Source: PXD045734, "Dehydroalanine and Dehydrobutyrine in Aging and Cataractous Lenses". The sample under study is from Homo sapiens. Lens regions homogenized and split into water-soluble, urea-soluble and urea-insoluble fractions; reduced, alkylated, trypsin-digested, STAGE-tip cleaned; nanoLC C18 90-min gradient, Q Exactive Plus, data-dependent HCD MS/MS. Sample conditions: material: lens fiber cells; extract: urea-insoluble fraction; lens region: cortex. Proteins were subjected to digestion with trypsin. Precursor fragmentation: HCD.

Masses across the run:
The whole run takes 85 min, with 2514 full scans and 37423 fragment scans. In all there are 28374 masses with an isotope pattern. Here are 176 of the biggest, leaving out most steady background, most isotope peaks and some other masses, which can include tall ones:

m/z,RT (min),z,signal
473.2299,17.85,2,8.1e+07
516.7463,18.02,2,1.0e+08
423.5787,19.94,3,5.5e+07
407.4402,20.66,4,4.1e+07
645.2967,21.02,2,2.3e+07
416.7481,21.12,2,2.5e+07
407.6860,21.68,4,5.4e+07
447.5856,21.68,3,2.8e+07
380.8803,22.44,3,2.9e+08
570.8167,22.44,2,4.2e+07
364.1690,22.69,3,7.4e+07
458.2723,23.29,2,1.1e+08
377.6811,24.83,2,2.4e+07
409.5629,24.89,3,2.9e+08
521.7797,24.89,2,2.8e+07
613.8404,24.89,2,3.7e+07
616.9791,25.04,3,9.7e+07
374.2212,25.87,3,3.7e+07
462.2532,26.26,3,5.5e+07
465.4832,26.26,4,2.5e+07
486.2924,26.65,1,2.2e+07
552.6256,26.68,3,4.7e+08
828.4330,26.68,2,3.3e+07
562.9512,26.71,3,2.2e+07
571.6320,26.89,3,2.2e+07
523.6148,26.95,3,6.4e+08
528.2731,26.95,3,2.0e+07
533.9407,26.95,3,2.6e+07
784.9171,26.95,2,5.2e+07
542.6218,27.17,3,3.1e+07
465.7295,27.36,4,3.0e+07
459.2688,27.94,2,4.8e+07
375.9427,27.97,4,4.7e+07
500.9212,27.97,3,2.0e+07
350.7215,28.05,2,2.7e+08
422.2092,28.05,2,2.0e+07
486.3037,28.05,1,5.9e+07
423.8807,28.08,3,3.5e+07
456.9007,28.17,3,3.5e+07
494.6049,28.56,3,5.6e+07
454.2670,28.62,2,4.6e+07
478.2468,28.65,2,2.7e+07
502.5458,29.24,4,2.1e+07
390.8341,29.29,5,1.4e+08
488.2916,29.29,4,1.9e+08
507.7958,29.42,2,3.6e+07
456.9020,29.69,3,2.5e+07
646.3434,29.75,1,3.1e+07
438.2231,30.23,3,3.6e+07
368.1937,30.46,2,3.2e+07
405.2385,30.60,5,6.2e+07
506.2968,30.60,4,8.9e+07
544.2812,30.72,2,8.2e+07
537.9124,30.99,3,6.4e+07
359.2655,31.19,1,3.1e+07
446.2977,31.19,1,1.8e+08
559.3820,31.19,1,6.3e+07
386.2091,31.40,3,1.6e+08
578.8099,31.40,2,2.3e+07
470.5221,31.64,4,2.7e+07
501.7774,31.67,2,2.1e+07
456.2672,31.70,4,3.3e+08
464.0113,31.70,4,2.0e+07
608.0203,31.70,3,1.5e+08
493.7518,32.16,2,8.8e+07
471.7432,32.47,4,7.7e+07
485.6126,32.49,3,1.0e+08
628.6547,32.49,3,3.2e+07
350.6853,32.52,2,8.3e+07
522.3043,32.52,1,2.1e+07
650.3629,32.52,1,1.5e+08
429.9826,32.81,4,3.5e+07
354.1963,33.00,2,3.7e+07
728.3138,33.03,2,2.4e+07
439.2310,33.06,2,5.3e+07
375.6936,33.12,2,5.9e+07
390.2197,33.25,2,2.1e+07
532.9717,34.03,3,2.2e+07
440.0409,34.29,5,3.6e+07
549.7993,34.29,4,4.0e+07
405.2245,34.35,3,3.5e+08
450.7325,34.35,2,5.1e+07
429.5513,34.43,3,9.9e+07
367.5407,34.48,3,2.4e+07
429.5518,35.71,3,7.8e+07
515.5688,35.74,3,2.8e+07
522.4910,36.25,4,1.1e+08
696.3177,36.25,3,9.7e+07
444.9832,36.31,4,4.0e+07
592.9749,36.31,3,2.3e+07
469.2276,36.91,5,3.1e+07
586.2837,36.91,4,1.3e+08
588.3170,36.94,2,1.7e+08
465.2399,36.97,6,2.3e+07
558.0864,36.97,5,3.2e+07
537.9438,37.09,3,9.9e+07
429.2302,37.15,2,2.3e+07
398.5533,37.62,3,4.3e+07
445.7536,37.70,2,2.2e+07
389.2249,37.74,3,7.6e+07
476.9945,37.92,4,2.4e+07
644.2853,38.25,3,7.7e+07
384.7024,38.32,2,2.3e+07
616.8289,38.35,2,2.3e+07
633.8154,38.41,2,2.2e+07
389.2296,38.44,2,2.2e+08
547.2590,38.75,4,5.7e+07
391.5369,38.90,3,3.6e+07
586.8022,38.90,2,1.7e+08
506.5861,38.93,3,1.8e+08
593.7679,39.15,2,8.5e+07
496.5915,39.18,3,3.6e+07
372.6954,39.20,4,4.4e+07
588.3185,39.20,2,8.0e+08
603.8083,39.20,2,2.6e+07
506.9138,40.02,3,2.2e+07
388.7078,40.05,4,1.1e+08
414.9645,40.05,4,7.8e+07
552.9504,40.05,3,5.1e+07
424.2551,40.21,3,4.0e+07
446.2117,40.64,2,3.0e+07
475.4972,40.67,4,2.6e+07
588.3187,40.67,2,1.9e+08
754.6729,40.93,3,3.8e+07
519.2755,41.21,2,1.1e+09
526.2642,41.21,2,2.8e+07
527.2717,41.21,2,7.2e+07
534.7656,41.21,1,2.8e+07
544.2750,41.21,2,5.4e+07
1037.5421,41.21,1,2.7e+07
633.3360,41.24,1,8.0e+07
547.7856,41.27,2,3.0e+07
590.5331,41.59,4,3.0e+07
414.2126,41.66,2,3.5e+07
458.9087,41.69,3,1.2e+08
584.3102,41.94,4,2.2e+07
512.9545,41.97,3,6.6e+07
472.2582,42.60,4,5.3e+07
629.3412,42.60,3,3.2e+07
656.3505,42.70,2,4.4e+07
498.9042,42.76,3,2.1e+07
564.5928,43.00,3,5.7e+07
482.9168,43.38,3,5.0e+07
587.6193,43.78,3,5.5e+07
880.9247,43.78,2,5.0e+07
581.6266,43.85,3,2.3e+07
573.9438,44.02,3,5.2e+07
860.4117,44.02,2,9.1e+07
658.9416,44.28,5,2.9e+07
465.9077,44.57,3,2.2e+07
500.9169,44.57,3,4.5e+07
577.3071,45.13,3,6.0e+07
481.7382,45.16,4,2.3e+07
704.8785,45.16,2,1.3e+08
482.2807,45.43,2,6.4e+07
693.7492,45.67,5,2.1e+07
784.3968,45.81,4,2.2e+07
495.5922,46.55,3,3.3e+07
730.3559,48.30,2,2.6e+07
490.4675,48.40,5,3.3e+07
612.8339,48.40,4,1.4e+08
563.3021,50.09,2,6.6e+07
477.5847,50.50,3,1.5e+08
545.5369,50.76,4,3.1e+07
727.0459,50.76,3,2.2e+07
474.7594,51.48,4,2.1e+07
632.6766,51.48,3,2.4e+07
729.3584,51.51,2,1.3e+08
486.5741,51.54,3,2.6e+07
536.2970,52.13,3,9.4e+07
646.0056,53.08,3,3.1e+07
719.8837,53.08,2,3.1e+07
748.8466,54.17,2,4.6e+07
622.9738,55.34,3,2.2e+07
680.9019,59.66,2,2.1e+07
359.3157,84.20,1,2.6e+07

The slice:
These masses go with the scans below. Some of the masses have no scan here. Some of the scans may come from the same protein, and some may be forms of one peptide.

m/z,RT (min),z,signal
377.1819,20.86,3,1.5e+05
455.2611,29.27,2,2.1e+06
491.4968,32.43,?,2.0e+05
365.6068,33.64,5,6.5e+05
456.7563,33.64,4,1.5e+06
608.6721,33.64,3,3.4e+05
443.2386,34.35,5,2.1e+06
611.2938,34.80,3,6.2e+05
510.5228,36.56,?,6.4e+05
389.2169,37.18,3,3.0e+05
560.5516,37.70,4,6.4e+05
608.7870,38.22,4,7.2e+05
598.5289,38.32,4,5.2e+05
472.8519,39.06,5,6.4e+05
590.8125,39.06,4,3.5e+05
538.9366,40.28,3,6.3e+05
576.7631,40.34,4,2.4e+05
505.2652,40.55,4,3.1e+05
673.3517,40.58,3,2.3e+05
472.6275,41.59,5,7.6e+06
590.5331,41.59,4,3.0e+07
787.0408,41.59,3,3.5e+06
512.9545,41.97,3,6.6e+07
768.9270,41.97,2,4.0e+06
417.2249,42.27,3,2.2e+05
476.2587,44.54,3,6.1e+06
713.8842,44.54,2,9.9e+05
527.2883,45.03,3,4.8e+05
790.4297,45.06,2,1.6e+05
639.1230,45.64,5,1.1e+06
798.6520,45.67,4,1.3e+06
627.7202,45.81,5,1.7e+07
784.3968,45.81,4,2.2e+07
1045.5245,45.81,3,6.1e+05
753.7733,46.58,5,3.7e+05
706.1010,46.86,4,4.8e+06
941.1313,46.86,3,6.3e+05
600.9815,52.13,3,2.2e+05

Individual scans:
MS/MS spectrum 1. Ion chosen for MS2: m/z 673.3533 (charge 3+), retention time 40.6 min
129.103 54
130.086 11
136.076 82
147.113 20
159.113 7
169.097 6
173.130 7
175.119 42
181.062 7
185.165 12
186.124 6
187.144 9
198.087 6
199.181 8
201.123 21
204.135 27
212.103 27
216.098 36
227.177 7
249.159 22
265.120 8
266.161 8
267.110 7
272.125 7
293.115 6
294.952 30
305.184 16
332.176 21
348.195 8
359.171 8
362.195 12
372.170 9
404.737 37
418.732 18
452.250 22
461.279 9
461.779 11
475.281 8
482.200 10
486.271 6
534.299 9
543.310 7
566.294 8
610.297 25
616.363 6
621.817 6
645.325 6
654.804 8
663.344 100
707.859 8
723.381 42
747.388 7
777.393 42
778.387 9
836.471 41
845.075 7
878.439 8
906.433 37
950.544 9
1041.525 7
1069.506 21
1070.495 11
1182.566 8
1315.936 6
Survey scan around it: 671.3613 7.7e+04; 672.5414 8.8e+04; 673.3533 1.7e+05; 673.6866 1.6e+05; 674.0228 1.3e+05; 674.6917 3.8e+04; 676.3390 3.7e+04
Peak identities:
147.11  y1 +K
204.14  y2 +G
305.18  y3 +T
452.25  y4 +F
566.29  y5 +N
663.34  y6 +P
332.18  y6++
777.39  y7 +N
906.43  y8 +E
1069.51  y9 +Y
1182.57  y10 +L
216.10  b2 +SQ
482.20  b4 +EH
610.30  b5 +K
723.38  b6 +I
362.20  b6++
836.47  b7 +I
418.73  b7++
475.28  b8++ +L
129.10  y1-H2O
130.09  y1-NH3
186.12  y2-H2O
645.33  y6-H2O
198.09  b2-H2O
199.18  internal II-CO
212.10  internal NP
227.18  internal II
265.12  internal YE-CO
266.16  internal HK
267.11  internal EH
293.12  internal YE
359.17  internal PNF
136.08  imm. Y
Candidates:
  SQEHKIILYENPNFTGK (prob. 99%)

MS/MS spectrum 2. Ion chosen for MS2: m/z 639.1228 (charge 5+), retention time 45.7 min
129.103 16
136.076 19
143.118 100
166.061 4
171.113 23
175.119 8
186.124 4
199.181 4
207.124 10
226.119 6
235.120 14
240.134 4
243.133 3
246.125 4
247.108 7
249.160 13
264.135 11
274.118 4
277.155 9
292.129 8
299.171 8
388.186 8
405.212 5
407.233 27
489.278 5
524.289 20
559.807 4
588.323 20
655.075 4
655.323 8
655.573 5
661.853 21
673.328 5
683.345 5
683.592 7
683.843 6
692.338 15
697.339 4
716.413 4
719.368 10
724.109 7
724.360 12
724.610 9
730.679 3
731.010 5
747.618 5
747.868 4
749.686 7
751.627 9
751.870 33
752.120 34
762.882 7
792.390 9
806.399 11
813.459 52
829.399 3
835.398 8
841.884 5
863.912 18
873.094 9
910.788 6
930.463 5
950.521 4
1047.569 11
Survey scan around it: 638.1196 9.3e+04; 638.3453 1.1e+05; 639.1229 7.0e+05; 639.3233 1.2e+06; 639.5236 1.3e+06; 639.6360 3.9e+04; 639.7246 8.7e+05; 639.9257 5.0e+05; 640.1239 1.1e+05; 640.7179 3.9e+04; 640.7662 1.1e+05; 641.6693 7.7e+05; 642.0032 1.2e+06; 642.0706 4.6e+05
Peak identities:
175.12  y1 +R
489.28  y4 +QSV
716.41  y6 +QV
813.46  y7 +P
407.23  y7++
950.52  y8 +H
1047.57  y9 +P
524.29  y9++
559.81  y10++ +A
588.32  y11++ +G
661.85  y12++ +F
719.37  y13++ +D
762.88  y14++ +S
806.40  y15++ +S
863.91  y16++ +D
673.33  y18+++ +YK
730.68  y20+++ +GD
792.39  y21+++ +K(cam)
835.40  y22+++ +E
873.09  y23+++ +L
910.79  y24+++ +L
171.11  b2 +GL
299.17  b3 +Q
143.12  a2
207.12  internal PH-CO
226.12  internal PQ
235.12  internal PH
243.13  internal LE
249.16  internal YL-CO
264.14  internal QY-CO
277.16  internal YL
292.13  internal QY
405.21  internal LQY
136.08  imm. Y
731.01  y20+++ iso1
Candidates:
  GLQYLLEK(cam)GDYKDSSDFGAPHPQVQSVR (prob. 20%)
  GLQYLLEKGDYK(cam)DSSDFGAPHPQVQSVR (prob. 20%)
  GLQYLLEKGD(cam)YKDSSDFGAPHPQVQSVR (prob. 15%)
  GLQYLLE(cam)KGDYKDSSDFGAPHPQVQSVR (prob. 10%)
These differ only in where the modification sits.

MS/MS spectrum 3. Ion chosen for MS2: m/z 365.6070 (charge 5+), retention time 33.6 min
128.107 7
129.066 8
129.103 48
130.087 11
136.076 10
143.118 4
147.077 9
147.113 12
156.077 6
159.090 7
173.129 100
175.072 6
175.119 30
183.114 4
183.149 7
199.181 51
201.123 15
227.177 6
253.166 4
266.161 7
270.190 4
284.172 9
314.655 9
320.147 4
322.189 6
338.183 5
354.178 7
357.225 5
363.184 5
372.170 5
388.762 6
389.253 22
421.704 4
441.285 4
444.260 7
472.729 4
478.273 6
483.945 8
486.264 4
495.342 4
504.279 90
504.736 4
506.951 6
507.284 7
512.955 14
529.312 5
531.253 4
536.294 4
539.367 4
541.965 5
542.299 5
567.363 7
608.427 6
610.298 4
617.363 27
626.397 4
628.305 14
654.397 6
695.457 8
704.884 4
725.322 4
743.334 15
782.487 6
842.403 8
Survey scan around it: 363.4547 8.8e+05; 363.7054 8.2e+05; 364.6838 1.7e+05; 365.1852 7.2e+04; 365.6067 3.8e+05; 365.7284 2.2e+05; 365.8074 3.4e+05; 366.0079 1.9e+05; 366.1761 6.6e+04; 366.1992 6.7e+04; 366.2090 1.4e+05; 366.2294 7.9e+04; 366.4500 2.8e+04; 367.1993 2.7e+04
Peak identities:
147.11  y1 +K
284.17  y2 +H
628.31  y5 +SQE
314.66  y5++
743.33  y6 +D
372.17  y6++
842.40  y7 +V
421.70  y7++
483.95  y12+++
512.96  y13+++ +S
541.97  y14+++ +S
201.12  b2 +SL
129.10  y1-H2O
130.09  y1-NH3
266.16  y2-H2O
610.30  y5-H2O
725.32  y6-H2O
183.11  b2-H2O
173.13  a2
357.23  internal SLR
444.26  internal SSLR
495.34  internal RPIK
542.30  y14+++ iso1
Candidates:
  SLSSLRPIKVDSQEHK (prob. 99%)

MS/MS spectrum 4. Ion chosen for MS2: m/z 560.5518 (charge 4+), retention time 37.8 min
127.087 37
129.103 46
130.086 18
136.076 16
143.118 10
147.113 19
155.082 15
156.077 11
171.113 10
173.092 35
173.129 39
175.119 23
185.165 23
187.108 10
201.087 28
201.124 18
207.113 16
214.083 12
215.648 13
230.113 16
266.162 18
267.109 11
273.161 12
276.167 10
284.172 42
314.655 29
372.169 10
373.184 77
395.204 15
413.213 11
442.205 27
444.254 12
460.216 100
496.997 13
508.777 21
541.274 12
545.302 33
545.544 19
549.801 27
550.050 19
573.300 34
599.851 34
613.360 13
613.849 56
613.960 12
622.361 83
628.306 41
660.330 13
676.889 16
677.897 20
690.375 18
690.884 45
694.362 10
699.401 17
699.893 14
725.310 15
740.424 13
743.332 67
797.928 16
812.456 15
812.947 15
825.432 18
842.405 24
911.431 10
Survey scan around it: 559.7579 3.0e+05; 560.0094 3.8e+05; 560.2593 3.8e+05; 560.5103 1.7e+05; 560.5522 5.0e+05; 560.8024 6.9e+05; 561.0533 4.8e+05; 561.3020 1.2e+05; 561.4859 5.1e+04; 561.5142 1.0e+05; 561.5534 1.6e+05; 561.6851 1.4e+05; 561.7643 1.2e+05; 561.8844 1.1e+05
Against scan 3, this peptide measures about 415.18 Da heavier. Recurring here: that scan's y1, y2, y5, y5++, y6, y6++ and y7.
Peak identities:
147.11  y1 +K
284.17  y2 +H
413.21  y3 +E
207.11  y3++
541.27  y4 +Q
628.31  y5 +S
314.66  y5++
743.33  y6 +D
372.17  y6++
842.41  y7 +V
690.38  y11++
373.18  b3 +RTD
460.22  b4 +S
573.30  b5 +L
660.33  b6 +S
508.78  b9++ +SLR
613.85  b11++ +PI
699.40  b12++ +K(carb)
129.10  y1-H2O
130.09  y1-NH3
266.16  y2-H2O
395.20  y3-H2O
825.43  y14-NH3++
442.21  b4-H2O
690.88  b12-NH3++
740.42  b13-NH3++
797.93  b14-NH3++
545.30  a5
173.13  internal SL-CO
201.12  internal SL
267.11  internal EH
444.25  internal SSLR
Candidates:
  RTDSLSSLRPIK(carb)VDSQEHK (prob. 90%)

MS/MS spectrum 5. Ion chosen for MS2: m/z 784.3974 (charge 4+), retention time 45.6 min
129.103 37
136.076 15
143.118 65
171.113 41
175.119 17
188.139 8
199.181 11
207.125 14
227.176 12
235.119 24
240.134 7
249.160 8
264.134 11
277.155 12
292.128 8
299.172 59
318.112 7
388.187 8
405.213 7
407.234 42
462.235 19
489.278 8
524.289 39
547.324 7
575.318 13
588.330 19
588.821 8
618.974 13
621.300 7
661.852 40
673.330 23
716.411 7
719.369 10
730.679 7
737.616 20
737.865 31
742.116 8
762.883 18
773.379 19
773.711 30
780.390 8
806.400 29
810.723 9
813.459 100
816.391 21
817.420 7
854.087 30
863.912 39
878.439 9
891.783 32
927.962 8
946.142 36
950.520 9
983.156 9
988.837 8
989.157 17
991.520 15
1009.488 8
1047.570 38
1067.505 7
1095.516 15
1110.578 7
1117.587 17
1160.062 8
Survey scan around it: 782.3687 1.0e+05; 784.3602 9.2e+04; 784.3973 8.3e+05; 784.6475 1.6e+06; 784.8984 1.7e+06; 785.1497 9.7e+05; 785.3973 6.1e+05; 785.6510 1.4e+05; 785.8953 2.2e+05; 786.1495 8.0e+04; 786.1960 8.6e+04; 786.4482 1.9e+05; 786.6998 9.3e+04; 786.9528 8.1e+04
Peak identities:
175.12  y1 +R
489.28  y4 +QSV
716.41  y6 +QV
813.46  y7 +P
407.23  y7++
950.52  y8 +H
1047.57  y9 +P
524.29  y9++
661.85  y12++ +FGA
719.37  y13++ +D
762.88  y14++ +S
806.40  y15++ +S
863.91  y16++ +D
927.96  y17++ +K
618.97  y17+++
1009.49  y18++ +Y
673.33  y18+++
1095.52  y20++ +GD
730.68  y20+++
773.38  y21+++ +K
816.39  y22+++ +E
854.09  y23+++ +L
891.78  y24+++ +L
946.14  y25+++ +Y
171.11  b2 +GL
299.17  b3 +Q
462.24  b4 +Y
575.32  b5 +L
1117.59  b10
143.12  a2
547.32  a5
199.18  internal LL-CO
207.13  internal PH-CO
227.18  internal LL
235.12  internal PH
249.16  internal YL-CO
264.13  internal QY-CO
277.16  internal YL
292.13  internal QY
405.21  internal LQY
136.08  imm. Y
773.71  y21+++ iso1
Candidates:
  GLQYLLEKGDYKDSSDFGAPHPQVQSVR (prob. 99%)

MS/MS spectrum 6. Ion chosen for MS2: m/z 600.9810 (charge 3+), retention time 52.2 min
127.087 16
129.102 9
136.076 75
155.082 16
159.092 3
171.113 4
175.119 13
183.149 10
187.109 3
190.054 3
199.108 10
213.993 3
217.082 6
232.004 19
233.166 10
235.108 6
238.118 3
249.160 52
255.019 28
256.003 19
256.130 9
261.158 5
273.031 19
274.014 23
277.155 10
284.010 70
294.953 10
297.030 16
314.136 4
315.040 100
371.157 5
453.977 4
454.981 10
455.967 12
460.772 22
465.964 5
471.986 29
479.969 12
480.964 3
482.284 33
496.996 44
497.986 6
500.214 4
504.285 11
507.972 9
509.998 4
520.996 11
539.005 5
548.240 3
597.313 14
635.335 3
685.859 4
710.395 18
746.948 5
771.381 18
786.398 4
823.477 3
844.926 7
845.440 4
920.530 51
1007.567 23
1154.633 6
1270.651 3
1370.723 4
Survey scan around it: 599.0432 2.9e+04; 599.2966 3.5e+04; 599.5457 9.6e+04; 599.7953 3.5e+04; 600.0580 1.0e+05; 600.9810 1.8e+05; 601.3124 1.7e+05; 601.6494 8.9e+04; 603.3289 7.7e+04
Peak identities:
175.12  y1 +R
482.28  y4 +HVA
597.31  y5 +N(deam)
710.40  y6 +I
823.48  y7 +I
920.53  y8 +P
460.77  y8++
1007.57  y9 +S
504.29  y9++
1154.63  y10 +F
635.34  y11++ +N(deam)
1370.72  y12 +T
685.86  y12++
277.16  b2 +LY
249.16  a2
238.12  internal GPT-H2O
256.13  internal GPT
314.14  internal PTN(deam)
371.16  internal GPTN(deam)
548.24  internal PTN(deam)FS
136.08  imm. Y
Candidates:
  LYGPTN(deam)FSPIIN(deam)HVAR (prob. 99%)

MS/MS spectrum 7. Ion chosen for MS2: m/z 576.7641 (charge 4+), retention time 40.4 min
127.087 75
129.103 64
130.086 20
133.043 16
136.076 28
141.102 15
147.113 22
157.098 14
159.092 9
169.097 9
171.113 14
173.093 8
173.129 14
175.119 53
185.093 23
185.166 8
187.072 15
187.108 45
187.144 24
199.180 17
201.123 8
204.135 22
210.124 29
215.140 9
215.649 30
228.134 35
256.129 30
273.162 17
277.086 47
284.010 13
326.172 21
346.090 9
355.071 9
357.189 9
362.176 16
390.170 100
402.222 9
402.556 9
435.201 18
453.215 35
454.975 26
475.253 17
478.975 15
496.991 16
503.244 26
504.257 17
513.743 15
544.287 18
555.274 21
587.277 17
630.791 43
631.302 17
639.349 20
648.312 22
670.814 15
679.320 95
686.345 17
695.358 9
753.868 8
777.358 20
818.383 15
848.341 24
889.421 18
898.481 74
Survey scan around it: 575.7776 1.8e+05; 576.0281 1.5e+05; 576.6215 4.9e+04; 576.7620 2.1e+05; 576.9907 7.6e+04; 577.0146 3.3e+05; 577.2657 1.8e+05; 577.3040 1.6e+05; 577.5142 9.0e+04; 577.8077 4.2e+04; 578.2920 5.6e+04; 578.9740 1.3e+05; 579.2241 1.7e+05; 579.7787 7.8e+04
Peak identities:
147.11  y1 +K
818.38  y6
889.42  y7 +A
513.74  y8++ +H
587.28  y9++ +F
630.79  y10++ +S
679.32  y11++ +P
453.22  y11+++
277.09  b2 +M(ox)E
390.17  b3 +I
848.34  b7
129.10  y1-H2O
130.09  y1-NH3
670.81  y11-NH3++
777.36  y13-H2O++
326.17  b3-CH4SO
362.18  a3
346.09  internal DDD
136.08  imm. Y
Candidates:
  M(ox)EIIDDDVPSFHAH(cam)GYQEK (prob. 50%)
  M(ox)EIIDDDVPSFHAHGYQE(cam)K (prob. 20%)
These differ only in where the modification sits.

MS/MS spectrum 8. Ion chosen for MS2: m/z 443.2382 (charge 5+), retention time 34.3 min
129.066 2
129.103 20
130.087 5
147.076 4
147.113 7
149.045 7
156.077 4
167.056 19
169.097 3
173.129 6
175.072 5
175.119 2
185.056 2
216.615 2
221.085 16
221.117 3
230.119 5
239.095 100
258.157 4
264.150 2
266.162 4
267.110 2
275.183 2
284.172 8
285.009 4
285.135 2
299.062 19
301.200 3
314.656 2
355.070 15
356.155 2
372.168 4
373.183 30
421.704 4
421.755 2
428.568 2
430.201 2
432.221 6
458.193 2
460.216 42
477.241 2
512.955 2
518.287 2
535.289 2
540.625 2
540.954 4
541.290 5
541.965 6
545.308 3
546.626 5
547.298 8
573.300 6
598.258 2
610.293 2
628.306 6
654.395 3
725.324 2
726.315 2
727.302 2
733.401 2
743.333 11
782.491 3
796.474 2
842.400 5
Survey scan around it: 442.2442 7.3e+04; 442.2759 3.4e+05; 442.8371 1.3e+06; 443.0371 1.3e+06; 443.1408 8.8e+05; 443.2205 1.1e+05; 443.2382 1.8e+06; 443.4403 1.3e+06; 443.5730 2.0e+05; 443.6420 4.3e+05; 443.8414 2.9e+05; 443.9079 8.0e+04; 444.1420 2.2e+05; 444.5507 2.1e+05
Peak identities:
147.11  y1 +K
284.17  y2 +H
628.31  y5 +SQE
314.66  y5++
743.33  y6 +D
372.17  y6++
842.40  y7 +V
421.70  y7++
518.29  y13+++
547.30  y14+++ +S
258.16  b2 +RT
373.18  b3 +D
460.22  b4 +S
573.30  b5 +L
129.10  y1-H2O
130.09  y1-NH3
266.16  y2-H2O
610.29  y5-H2O
725.32  y6-H2O
477.24  y8-NH3++
356.16  b3-NH3
432.22  a4
545.31  a5
Candidates:
  RTDSLSSLRP(ox)IKVDSQEHK (prob. 35%)

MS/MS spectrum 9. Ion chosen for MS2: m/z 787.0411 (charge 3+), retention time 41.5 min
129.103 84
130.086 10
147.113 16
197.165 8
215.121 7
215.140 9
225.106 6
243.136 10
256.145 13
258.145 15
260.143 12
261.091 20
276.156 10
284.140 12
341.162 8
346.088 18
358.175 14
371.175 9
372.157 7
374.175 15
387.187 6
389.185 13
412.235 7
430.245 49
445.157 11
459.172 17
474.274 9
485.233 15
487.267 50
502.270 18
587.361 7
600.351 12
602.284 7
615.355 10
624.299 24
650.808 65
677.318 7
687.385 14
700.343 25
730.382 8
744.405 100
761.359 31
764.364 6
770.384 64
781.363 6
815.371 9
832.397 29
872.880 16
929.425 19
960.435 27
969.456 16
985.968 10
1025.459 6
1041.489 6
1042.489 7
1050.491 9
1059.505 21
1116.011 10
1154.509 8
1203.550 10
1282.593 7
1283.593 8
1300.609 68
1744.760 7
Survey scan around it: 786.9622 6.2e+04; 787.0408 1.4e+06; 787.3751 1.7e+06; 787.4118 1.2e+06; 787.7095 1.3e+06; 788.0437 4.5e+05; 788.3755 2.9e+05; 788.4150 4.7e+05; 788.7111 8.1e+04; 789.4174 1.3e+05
Peak identities:
147.11  y1 +K
276.16  y2 +E
284.14  y4++ +YQ
624.30  y5 +G
761.36  y6 +H
832.40  y7 +A
969.46  y8 +H
485.23  y8++
1203.55  y10 +SF
602.28  y10++
1300.61  y11 +P
650.81  y11++
700.34  y12++ +V
815.37  y14++ +DD
1744.76  y15 +D
872.88  y15++
929.43  y16++ +I
985.97  y17++ +I
1050.49  y18++ +E
1116.01  y19++ +M
260.14  b2 +KM
389.19  b3 +E
502.27  b4 +I
615.36  b5 +I
730.38  b6 +D
960.44  b8 +DD
1059.51  b9 +V
764.36  b13++
1042.49  b18++
129.10  y1-H2O
130.09  y1-NH3
258.15  y2-H2O
387.19  y3-NH3
1282.59  y11-H2O
1283.59  y11-NH3
371.18  b3-H2O
372.16  b3-NH3
1041.49  b9-H2O
474.27  a4
587.36  a5
781.36  prec-NH3+++
215.14  internal EI-CO
243.14  internal EI
261.09  internal ME
346.09  internal DDD
374.18  internal MEI
445.16  internal DDDV
459.17  internal IDDD
677.32  internal PSFHAH
Candidates:
  KMEIIDDDVPSFHAHGYQEK (prob. 99%)

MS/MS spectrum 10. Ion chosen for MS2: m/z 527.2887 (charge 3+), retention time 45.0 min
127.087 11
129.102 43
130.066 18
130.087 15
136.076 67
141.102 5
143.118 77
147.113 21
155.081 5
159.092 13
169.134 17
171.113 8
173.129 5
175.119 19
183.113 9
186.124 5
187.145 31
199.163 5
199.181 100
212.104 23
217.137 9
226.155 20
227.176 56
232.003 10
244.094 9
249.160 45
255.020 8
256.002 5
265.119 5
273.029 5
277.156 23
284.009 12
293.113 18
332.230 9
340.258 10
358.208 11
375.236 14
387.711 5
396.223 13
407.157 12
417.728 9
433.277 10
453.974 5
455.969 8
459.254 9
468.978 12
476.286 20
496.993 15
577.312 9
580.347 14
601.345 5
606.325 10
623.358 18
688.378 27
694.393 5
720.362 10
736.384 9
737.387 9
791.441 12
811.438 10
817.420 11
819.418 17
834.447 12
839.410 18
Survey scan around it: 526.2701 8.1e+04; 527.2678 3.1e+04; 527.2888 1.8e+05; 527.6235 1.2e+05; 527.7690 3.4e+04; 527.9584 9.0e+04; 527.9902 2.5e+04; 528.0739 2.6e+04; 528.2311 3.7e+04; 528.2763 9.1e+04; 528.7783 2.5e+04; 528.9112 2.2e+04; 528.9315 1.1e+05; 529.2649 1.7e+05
Peak identities:
147.11  y1 +K
375.24  y3 +GK(carb)
476.29  y4 +T
623.36  y5 +F
737.39  y6 +N
834.45  y7 +P
417.73  y7++
227.18  b2 +II
340.26  b3 +L
129.10  y1-H2O
130.09  y1-NH3
358.21  y3-NH3
459.25  y4-NH3
606.33  y5-NH3
720.36  y6-NH3
817.42  y7-NH3
199.18  a2
407.16  internal YEN
136.08  imm. Y
Candidates:
  IILYENPNFTGK(carb)K (prob. 90%)

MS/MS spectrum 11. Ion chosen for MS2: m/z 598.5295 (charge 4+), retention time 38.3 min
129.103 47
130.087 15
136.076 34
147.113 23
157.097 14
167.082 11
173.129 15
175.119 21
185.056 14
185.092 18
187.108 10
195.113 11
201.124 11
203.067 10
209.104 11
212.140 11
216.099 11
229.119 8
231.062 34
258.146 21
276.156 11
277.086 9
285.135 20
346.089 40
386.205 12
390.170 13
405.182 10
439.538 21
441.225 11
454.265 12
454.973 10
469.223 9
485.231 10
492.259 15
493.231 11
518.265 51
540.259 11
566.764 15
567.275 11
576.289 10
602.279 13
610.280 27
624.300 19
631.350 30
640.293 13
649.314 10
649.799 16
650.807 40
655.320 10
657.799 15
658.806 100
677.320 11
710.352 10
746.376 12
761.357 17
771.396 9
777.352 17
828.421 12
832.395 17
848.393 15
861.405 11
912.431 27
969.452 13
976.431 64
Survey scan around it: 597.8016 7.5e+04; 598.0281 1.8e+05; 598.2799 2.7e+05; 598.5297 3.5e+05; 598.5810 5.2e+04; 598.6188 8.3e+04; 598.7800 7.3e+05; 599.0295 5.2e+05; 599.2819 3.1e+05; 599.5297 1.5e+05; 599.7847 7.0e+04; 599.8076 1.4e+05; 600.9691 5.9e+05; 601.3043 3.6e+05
Peak identities:
147.11  y1 +K
276.16  y2 +E
567.28  y4 +YQ
624.30  y5 +G
761.36  y6 +H
832.40  y7 +A
969.45  y8 +H
485.23  y8++
602.28  y10++ +SF
658.81  y11++ +P(ox)
439.54  y11+++
405.18  b3 +KM(ox)E
518.27  b4 +I
631.35  b5 +I
746.38  b6 +D
861.41  b7 +D
976.43  b8 +D
129.10  y1-H2O
130.09  y1-NH3
258.15  y2-H2O
386.21  y3-H2O
649.80  y11-H2O++
212.14  b2-CH4SO
454.27  b4-CH4SO
912.43  b8-CH4SO
201.12  internal ID-CO
203.07  internal DD-CO
209.10  internal HA
229.12  internal ID
231.06  internal DD
277.09  internal M(ox)E
285.14  internal FH
346.09  internal DDD
390.17  internal M(ox)EI
493.23  internal FHAH
136.08  imm. Y
Candidates:
  KM(ox)EIIDDDVP(ox)SFHAHGYQEK (prob. 25%)
  KM(ox)EIIDDDVPSFHAH(ox)GYQEK (prob. 20%)
  KM(ox)EIIDDDVPSFH(ox)AHGYQEK (prob. 20%)
These differ only in where the modification sits.

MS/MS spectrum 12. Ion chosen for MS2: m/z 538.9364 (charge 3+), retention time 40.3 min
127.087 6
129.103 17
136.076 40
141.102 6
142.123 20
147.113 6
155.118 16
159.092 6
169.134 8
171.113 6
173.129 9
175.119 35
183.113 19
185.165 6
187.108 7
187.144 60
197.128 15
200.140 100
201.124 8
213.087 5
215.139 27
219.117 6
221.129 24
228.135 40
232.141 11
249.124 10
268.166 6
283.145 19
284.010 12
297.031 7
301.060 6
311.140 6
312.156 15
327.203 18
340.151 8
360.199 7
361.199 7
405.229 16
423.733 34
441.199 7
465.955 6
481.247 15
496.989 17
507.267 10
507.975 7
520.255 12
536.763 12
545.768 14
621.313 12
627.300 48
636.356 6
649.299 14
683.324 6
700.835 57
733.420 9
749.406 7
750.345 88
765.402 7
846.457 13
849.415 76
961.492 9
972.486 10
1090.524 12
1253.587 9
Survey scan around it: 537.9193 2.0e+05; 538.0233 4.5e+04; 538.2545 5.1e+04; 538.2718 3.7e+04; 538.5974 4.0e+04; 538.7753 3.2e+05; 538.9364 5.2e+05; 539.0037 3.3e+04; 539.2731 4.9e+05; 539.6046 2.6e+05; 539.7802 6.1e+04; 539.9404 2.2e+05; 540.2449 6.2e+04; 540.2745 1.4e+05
Peak identities: nothing assigned
Candidates: unidentified

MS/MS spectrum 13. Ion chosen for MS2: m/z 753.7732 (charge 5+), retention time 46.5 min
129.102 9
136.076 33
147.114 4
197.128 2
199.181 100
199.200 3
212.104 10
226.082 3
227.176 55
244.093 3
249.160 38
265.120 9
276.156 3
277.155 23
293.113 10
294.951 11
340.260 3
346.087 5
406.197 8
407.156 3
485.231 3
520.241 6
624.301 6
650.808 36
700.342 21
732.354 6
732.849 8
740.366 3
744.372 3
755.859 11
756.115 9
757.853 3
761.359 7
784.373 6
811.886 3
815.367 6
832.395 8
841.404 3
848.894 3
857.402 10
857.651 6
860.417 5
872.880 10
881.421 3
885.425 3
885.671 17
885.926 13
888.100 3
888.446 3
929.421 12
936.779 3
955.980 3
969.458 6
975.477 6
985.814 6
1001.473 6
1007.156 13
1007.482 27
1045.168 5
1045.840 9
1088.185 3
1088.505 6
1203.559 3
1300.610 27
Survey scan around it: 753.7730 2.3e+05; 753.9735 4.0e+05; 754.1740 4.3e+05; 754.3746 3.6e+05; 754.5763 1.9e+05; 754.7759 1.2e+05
Relative to scan 9, this peptide measures about 1405.73 Da heavier. The peaks in common include that scan's y8++, y10, y11, y11++, y12++, y14++, y15++ and y16++.
Peak identities:
147.11  y1 +K
276.16  y2 +E
624.30  y5 +GYQ
761.36  y6 +H
832.40  y7 +A
969.46  y8 +H
485.23  y8++
1203.56  y10 +SF
1300.61  y11 +P
650.81  y11++
700.34  y12++ +V
757.85  y13++ +D
815.37  y14++ +D
872.88  y15++ +D
929.42  y16++ +I
936.78  y24+++
1007.16  y26+++ +PN
1045.17  y27+++ +N
1088.19  y28+++ +E
227.18  b2 +II
340.26  b3 +L
129.10  y1-H2O
199.18  a2
197.13  internal VP
212.10  internal NP
226.08  internal EN-H2O
244.09  internal EN
249.16  internal LY-CO
265.12  internal YE-CO
277.16  internal LY
293.11  internal YE
346.09  internal DDD
406.20  internal LYE
407.16  internal YEN
520.24  internal LYEN
136.08  imm. Y
1007.48  y26+++ iso1
Candidates:
  IILYENPNFTGKKM(ox)EIIDDDVPSFHAHGYQEK (prob. 99%)

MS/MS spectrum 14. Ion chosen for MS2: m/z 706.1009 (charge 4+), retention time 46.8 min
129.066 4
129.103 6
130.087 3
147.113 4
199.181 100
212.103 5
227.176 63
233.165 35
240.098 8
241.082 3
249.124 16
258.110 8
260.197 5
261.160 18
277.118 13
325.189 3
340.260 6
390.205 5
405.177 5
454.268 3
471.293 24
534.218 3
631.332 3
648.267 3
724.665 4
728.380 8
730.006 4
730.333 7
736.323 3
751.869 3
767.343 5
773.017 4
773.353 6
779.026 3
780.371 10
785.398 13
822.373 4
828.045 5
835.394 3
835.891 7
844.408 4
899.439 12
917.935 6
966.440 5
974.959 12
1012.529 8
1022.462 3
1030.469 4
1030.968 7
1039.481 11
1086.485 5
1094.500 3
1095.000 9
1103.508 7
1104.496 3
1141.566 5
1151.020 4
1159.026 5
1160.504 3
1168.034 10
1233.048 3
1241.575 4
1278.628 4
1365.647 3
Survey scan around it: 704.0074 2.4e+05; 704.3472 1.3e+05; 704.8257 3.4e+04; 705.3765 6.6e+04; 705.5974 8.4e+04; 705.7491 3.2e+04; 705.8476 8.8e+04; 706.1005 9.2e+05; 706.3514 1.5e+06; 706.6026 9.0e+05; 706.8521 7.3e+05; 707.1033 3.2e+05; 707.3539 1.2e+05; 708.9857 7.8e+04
Peak identities:
147.11  y1 +K
260.20  y2 +L
471.29  y4 +PN
631.33  y5 +C(cam)
728.38  y6 +P
785.40  y7 +G
899.44  y8 +N
1012.53  y9 +L
1141.57  y10 +E
1278.63  y11 +H
1365.65  y12 +S
751.87  y13++ +H
780.37  y14++ +G
844.41  y15++ +Q
917.94  y16++ +F
974.96  y17++ +N
1039.48  y18++ +E
1103.51  y19++ +Q
1168.03  y20++ +E
779.03  y20+++
1241.58  y21++ +F
828.05  y21+++
227.18  b2 +II
340.26  b3 +I
129.10  y1-H2O
130.09  y1-NH3
454.27  y4-NH3
835.39  y15-H2O++
835.89  y15-NH3++
966.44  y17-NH3++
1030.47  y18-H2O++
1030.97  y18-NH3++
1094.50  y19-H2O++
1095.00  y19-NH3++
1159.03  y20-H2O++
1233.05  y21-NH3++
199.18  a2
212.10  internal PN
233.17  internal IF-CO
240.10  internal EQ-H2O
249.12  internal FE-CO
258.11  internal EQ
261.16  internal IF
277.12  internal FE
325.19  internal PNL
390.21  internal IFE
405.18  internal FEQ
534.22  internal FEQE
Candidates:
  IIIFEQENFQGHSHELNGPC(cam)PNLK (prob. 99%)

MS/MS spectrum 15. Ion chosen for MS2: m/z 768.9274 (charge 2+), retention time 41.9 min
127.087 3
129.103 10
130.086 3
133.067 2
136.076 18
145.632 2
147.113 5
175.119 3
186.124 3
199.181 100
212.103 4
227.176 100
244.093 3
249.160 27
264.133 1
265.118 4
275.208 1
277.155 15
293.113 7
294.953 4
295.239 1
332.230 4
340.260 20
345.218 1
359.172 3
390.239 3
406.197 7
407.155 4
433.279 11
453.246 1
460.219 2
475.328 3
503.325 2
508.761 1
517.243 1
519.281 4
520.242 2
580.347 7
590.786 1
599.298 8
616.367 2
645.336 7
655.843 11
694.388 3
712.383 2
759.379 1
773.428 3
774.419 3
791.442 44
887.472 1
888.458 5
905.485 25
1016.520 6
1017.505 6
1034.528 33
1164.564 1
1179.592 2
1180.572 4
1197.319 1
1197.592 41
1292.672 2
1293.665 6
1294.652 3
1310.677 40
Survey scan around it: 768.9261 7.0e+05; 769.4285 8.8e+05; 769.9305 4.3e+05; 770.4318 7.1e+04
Relative to scan 10, the neutral mass is about 43.00 Da lighter. The peaks in common include that scan's b2, b3 and y1. Shifted by that mass: that scan's y3 to 332.23, y4 to 433.28, y5 to 580.35, y6 to 694.39, y7 to 791.44.
Peak identities:
147.11  y1 +K
275.21  y2 +K
332.23  y3 +G
433.28  y4 +T
580.35  y5 +F
694.39  y6 +N
791.44  y7 +P
905.49  y8 +N
453.25  y8++
1034.53  y9 +E
1197.59  y10 +Y
599.30  y10++
1310.68  y11 +L
655.84  y11++
712.38  y12++ +I
227.18  b2 +II
340.26  b3 +L
503.33  b4 +Y
129.10  y1-H2O
130.09  y1-NH3
773.43  y7-H2O
774.42  y7-NH3
887.47  y8-H2O
888.46  y8-NH3
1016.52  y9-H2O
1017.51  y9-NH3
508.76  y9-H2O++
1180.57  y10-NH3
590.79  y10-NH3++
1292.67  y11-H2O
199.18  a2
475.33  a4
186.12  internal GK
212.10  internal NP
244.09  internal EN
249.16  internal LY-CO
265.12  internal YE-CO
277.16  internal LY
293.11  internal YE
359.17  internal PNF
390.24  internal ILY
406.20  internal LYE
407.16  internal YEN
460.22  internal PNFT
517.24  internal PNFTG
519.28  internal ILYE
520.24  internal LYEN
645.34  internal PNFTGK
136.08  imm. Y
Candidates:
  IILYENPNFTGKK (prob. 99%)

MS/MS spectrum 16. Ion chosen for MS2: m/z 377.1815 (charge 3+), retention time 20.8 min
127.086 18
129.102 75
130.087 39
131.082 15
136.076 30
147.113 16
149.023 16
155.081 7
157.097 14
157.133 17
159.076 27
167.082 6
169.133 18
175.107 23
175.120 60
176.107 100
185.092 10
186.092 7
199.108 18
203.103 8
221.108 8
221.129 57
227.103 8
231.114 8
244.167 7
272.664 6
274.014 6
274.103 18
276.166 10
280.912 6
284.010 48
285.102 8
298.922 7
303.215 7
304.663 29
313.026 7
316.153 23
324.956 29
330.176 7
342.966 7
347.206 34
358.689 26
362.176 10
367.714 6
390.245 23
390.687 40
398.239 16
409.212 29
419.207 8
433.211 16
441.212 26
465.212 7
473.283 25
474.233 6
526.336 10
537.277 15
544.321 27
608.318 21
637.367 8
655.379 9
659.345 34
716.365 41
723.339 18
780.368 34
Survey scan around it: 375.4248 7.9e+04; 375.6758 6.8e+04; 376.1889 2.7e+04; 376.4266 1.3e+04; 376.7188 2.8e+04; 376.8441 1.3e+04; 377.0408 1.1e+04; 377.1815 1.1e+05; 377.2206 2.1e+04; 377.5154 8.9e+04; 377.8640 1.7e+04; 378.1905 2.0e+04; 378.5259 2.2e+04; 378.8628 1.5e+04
Peak identities:
175.12  y1 +R
303.22  y2 +K
390.25  y3 +S
537.28  y4 +M(ox)
608.32  y5 +A
304.66  y5++
723.34  y6 +D
362.18  y6++
780.37  y7 +G
390.69  y7++
441.21  y8++ +T
473.28  y4-CH4SO
544.32  y5-CH4SO
272.66  y5-CH4SO++
659.35  y6-CH4SO
330.18  y6-CH4SO++
716.37  y7-CH4SO
358.69  y7-CH4SO++
409.21  y8-CH4SO++
231.11  b2-H2O
221.13  a2
274.10  internal TGD
Candidates:
  FTTGDAM(ox)SKR (prob. 99%)

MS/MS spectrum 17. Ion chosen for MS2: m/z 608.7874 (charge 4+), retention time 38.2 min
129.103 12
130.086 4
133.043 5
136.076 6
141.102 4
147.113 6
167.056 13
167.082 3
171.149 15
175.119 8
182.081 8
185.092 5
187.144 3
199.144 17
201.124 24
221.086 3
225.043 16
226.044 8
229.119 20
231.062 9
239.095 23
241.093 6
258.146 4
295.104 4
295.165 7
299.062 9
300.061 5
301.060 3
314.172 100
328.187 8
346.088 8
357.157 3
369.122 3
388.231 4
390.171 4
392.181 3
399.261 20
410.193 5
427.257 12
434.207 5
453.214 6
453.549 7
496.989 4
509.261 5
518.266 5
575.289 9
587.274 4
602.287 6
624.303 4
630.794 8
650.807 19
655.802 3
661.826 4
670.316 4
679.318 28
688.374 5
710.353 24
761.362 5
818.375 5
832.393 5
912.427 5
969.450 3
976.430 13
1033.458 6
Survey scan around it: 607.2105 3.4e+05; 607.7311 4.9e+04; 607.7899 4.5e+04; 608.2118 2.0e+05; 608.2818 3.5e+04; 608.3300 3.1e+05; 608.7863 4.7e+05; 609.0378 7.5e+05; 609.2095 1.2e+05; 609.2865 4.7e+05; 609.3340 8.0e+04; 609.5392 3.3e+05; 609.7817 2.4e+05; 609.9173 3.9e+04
Peak identities:
147.11  y1 +K
624.30  y5
761.36  y6 +H
832.39  y7 +A
587.27  y9++ +FH(cam)
630.79  y10++ +S
679.32  y11++ +P
453.21  y11+++
518.27  b4
976.43  b8
129.10  y1-H2O
130.09  y1-NH3
258.15  y2-H2O
670.32  y11-H2O++
912.43  b8-CH4SO
136.08  imm. Y
453.55  y11+++ iso1
Candidates:
  KM(ox)EIIDDDVPSFH(cam)AHGYQEK (prob. 15%)
  KM(ox)E(cam)IIDDDVPSFHAHGYQEK (prob. 5%)
These differ only in where the modification sits.

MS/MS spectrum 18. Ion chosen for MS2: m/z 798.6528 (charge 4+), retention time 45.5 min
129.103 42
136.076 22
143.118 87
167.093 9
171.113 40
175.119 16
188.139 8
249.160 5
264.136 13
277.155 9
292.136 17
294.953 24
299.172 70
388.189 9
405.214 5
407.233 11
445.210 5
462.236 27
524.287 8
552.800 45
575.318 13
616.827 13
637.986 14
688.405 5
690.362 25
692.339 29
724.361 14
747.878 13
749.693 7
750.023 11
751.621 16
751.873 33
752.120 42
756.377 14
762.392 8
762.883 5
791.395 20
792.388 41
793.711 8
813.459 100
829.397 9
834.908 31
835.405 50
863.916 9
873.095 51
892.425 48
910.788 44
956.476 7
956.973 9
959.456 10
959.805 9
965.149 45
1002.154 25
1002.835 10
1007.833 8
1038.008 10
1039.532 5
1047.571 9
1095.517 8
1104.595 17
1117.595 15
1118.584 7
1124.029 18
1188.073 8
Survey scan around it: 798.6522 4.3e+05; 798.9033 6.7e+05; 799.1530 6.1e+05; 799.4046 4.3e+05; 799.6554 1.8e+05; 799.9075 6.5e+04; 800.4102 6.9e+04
Against scan 5, this peptide measures about 57.02 Da heavier. Recurring here: scan 5's b2, b3, b4, b5, b10, y1, y7 and y7++. Shifted by that mass, divided by the ion's charge: scan 5's y9 to 1104.60, y9++ to 552.80, y12++ to 690.36, y13++ to 747.88, y14++ to 791.40.
Peak identities:
175.12  y1 +R
813.46  y7
407.23  y7++
1104.60  y9 +PH(cam)
552.80  y9++
616.83  y11++ +GA
690.36  y12++ +F
747.88  y13++ +D
791.40  y14++ +S
834.91  y15++ +S
892.43  y16++ +D
956.48  y17++ +K
637.99  y17+++
1038.01  y18++ +Y
692.34  y18+++
1095.52  y19++ +D
1124.03  y20++ +G
749.69  y20+++
1188.07  y21++ +K
792.39  y21+++
835.41  y22+++ +E
873.10  y23+++ +L
910.79  y24+++ +L
965.15  y25+++ +Y
1007.83  y26+++ +Q
171.11  b2 +GL
299.17  b3 +Q
462.24  b4 +Y
575.32  b5 +L
688.41  b6 +L
1117.60  b10
762.39  b13++ +YKD
793.71  b21+++
445.21  b4-NH3
143.12  a2
249.16  internal YL-CO
277.16  internal YL
405.21  internal LQY
136.08  imm. Y
750.02  y20+++ iso1
956.97  y17++ iso1
Candidates:
  GLQYLLEKGDYKDSSDFGAPH(cam)PQVQSVR (prob. 75%)

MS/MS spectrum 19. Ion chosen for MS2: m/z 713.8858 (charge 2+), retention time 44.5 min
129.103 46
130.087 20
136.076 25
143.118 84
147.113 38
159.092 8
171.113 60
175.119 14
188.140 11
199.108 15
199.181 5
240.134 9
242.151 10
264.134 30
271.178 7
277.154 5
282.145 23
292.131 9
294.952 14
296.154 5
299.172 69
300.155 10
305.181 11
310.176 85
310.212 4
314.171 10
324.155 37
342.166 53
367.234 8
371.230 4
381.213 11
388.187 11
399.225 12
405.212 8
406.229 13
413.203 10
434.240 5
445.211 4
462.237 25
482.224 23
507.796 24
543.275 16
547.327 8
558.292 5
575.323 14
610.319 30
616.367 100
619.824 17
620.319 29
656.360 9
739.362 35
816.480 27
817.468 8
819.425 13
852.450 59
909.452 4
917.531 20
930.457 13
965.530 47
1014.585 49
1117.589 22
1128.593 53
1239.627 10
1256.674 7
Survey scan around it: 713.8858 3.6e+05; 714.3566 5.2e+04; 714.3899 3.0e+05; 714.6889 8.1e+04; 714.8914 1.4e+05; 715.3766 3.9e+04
Against scan 5, this peptide measures about 1707.80 Da lighter. Recurring here: that scan's b2, b3, b4, b5 and b10.
Peak identities:
147.11  y1 +K
310.18  y2 +Y
482.22  y4 +GD
610.32  y5 +K
739.36  y6 +E
852.45  y7 +L
965.53  y8 +L
1128.59  y9 +Y
171.11  b2 +GL
299.17  b3 +Q
462.24  b4 +Y
575.32  b5 +L
1117.59  b10
129.10  y1-H2O
130.09  y1-NH3
1239.63  y10-NH3
619.82  y10-H2O++
620.32  y10-NH3++
282.15  b3-NH3
445.21  b4-NH3
558.29  b5-NH3
143.12  a2
271.18  a3
434.24  a4
547.33  a5
242.15  internal LQ
264.13  internal QY-CO
277.15  internal YL
292.13  internal QY
371.23  internal LEK
405.21  internal LQY
136.08  imm. Y
Candidates:
  GLQYLLEKGDYK (prob. 99%)

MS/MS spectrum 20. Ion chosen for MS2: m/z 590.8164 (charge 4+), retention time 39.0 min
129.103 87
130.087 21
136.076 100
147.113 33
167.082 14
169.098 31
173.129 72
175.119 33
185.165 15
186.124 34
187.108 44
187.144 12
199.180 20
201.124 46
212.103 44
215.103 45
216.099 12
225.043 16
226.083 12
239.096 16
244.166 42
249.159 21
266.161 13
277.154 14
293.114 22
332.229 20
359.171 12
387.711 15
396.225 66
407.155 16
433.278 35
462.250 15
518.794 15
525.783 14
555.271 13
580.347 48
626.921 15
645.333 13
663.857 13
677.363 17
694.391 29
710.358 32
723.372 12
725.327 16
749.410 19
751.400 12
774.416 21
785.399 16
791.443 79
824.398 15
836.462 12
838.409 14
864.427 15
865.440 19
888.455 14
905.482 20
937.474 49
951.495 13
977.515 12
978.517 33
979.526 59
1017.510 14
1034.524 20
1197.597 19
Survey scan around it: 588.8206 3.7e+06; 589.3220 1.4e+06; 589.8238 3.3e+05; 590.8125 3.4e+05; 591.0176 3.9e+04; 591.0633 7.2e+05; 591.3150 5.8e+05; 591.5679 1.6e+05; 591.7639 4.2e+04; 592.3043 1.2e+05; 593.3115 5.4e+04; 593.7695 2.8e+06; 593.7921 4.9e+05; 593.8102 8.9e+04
Against scan 15, this peptide measures about 823.40 Da heavier. The peaks in common include that scan's y3, y4, y5, y6, y7, y8, y9 and y10.
Peak identities:
147.11  y1 +K
332.23  y3 +GK
433.28  y4 +T
580.35  y5 +F
694.39  y6 +N
791.44  y7 +P
396.23  y7++
905.48  y8 +N
1034.52  y9 +E
1197.60  y10 +Y
215.10  b2 +VD
824.40  b7
937.47  b8 +I
525.78  b9++ +I
663.86  b11++ +LY
785.40  b13++ +EN
129.10  y1-H2O
130.09  y1-NH3
677.36  y6-NH3
774.42  y7-NH3
387.71  y7-NH3++
888.46  y8-NH3
1017.51  y9-NH3
187.11  a2
186.12  internal GK
212.10  internal NP
216.10  internal SQ
249.16  internal LY-CO
266.16  internal HK
277.15  internal LY
293.11  internal YE
359.17  internal PNF
407.16  internal YEN
645.33  internal PNFTGK
136.08  imm. Y
Candidates:
  VDSQEHKIILYENPNFTGKK (prob. 90%)

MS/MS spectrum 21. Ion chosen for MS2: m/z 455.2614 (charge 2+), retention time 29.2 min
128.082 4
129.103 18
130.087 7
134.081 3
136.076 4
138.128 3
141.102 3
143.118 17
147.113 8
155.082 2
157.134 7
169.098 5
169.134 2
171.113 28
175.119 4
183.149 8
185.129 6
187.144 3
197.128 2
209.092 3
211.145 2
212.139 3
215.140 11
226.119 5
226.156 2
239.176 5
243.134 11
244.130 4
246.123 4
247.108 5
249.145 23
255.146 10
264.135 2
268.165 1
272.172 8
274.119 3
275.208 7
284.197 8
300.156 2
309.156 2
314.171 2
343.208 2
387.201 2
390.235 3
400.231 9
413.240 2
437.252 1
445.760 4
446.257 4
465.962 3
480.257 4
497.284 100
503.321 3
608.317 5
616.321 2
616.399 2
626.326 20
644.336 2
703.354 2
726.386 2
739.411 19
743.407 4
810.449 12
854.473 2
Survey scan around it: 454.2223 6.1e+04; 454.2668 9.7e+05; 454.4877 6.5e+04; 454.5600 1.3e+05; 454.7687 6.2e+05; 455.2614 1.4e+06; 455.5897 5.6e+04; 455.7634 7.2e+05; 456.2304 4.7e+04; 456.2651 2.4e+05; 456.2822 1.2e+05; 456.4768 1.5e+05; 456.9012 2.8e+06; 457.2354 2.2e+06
Peak identities:
175.12  y1 +R
272.17  y2 +P
343.21  y3 +A
400.23  y4 +G
497.28  y5 +P
249.15  y5++
626.33  y6 +E
739.41  y7 +I
810.45  y8 +A
171.11  b2 +VA
284.20  b3 +I
413.24  b4 +E
255.15  y2-NH3
480.26  y5-NH3
608.32  y6-H2O
143.12  a2
446.26  prec-H2O++
141.10  internal AP-CO
155.08  internal PG
157.13  internal AI-CO
169.10  internal AP
185.13  internal AI
215.14  internal IE-CO
226.12  internal PGA
243.13  internal IE
314.17  internal AIE
Candidates:
  VAIEPGAPR (prob. 99%)

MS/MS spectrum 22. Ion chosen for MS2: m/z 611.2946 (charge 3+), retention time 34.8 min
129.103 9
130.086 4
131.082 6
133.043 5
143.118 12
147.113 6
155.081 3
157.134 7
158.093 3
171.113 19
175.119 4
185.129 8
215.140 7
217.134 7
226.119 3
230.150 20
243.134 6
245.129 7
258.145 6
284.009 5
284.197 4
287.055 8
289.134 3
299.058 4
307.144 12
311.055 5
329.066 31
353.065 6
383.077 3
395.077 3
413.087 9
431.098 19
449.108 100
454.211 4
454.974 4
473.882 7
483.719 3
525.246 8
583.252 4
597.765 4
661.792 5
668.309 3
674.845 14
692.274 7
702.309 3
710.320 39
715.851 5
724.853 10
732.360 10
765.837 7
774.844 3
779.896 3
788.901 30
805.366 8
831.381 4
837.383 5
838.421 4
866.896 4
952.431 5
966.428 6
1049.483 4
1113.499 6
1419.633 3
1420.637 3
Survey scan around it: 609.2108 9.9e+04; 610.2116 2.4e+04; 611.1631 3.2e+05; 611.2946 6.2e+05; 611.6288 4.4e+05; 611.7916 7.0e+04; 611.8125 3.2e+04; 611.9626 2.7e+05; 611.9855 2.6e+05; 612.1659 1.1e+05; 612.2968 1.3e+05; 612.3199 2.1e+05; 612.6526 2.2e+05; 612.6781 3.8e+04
Compared with scan 21, this peptide measures about 922.35 Da heavier. The peaks in common include that scan's b2 and b3. Shifted by that mass, divided by the ion's charge: scan 21's y5 to 1419.63 (y12 here), y5++ to 710.32 (y12++ here).
Peak identities:
147.11  y1 +K
307.14  y2 +C(cam)
454.21  y3 +F
583.25  y4 +E
597.77  y9++
661.79  y11++ +GA
1419.63  y12 +P
710.32  y12++
774.84  y13++ +E
831.38  y14++ +I
866.90  y15++ +A
171.11  b2 +VA
284.20  b3 +I
129.10  y1-H2O
130.09  y1-NH3
289.13  y2-H2O
765.84  y13-H2O++
143.12  a2
226.12  internal PGA
133.04  imm. C(cam)
1420.64  y12 iso1
Candidates:
  VAIEPGAPRENDEFC(cam)K (prob. 99%)

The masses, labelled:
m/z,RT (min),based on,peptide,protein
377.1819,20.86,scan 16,FTTGDAM(ox)SKR,COTL1
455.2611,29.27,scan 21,VAIEPGAPR,SORD
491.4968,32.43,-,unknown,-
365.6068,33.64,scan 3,SLSSLRPIKVDSQEHK,CRYBB2
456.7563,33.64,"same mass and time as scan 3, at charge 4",SLSSLRPIKVDSQEHK,CRYBB2
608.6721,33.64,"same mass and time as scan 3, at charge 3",SLSSLRPIKVDSQEHK,CRYBB2
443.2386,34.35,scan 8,RTDSLSSLRP(ox)IKVDSQEHK (only a guess),"CRYBB2, if the peptide is right"
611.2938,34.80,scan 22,VAIEPGAPRENDEFC(cam)K,SORD
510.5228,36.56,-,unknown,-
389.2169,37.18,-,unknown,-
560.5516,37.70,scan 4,RTDSLSSLRPIK(carb)VDSQEHK,CRYBB2
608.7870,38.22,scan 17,KM(ox)EIIDDDVPSFH(cam)AHGYQEK (only a guess),"CRYBB2, if the peptide is right"
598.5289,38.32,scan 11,KM(ox)EIIDDDVP(ox)SFHAHGYQEK (only a guess),"CRYBB2, if the peptide is right"
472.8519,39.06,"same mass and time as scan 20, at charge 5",VDSQEHKIILYENPNFTGKK,CRYBB2
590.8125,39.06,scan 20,VDSQEHKIILYENPNFTGKK,CRYBB2
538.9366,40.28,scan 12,unknown,-
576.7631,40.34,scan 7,M(ox)EIIDDDVPSFHAH(cam)GYQEK (uncertain),"CRYBB2, if the peptide is right"
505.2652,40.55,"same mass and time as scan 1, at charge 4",SQEHKIILYENPNFTGK,CRYBB2
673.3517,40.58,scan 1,SQEHKIILYENPNFTGK,CRYBB2
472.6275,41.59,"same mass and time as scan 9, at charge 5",KMEIIDDDVPSFHAHGYQEK,CRYBB2
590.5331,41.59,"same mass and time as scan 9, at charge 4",KMEIIDDDVPSFHAHGYQEK,CRYBB2
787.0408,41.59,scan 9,KMEIIDDDVPSFHAHGYQEK,CRYBB2
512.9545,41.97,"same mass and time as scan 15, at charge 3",IILYENPNFTGKK,CRYBB2
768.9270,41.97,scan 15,IILYENPNFTGKK,CRYBB2
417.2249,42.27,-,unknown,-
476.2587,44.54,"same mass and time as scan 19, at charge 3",GLQYLLEKGDYK,CRYBB2
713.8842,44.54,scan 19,GLQYLLEKGDYK,CRYBB2
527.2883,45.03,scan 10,IILYENPNFTGK(carb)K,CRYBB2
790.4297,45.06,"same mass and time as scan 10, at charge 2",IILYENPNFTGK(carb)K,CRYBB2
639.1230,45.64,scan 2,GLQYLLEK(cam)GDYKDSSDFGAPHPQVQSVR (only a guess),"CRYBB2, if the peptide is right"
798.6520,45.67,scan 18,GLQYLLEKGDYKDSSDFGAPH(cam)PQVQSVR (uncertain),"CRYBB2, if the peptide is right"
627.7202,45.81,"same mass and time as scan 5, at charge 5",GLQYLLEKGDYKDSSDFGAPHPQVQSVR,CRYBB2
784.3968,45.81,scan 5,GLQYLLEKGDYKDSSDFGAPHPQVQSVR,CRYBB2
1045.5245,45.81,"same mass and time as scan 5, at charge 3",GLQYLLEKGDYKDSSDFGAPHPQVQSVR,CRYBB2
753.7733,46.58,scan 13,IILYENPNFTGKKM(ox)EIIDDDVPSFHAHGYQEK,CRYBB2
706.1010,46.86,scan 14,IIIFEQENFQGHSHELNGPC(cam)PNLK,CRYBB2
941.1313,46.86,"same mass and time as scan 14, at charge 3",IIIFEQENFQGHSHELNGPC(cam)PNLK,CRYBB2
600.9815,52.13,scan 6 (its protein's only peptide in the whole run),LYGPTN(deam)FSPIIN(deam)HVAR,CPNE3 (rests on one peptide)

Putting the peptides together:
- Scans 1, 3, 4, 5, 9, 10, 13, 14, 15, 19 and 20: 10 peptides of Beta-crystallin B2 (CRYBB2, P43320). These scans cover residues 19-42, 90-140 and 161-188 of its 205 residues. Scans 2, 7, 8, 11, 17 and 18 may belong here too.
- Scans 21 and 22: 2 peptides of Sorbitol dehydrogenase (SORD, Q00796). These scans cover residues 92-107 of its 357 residues.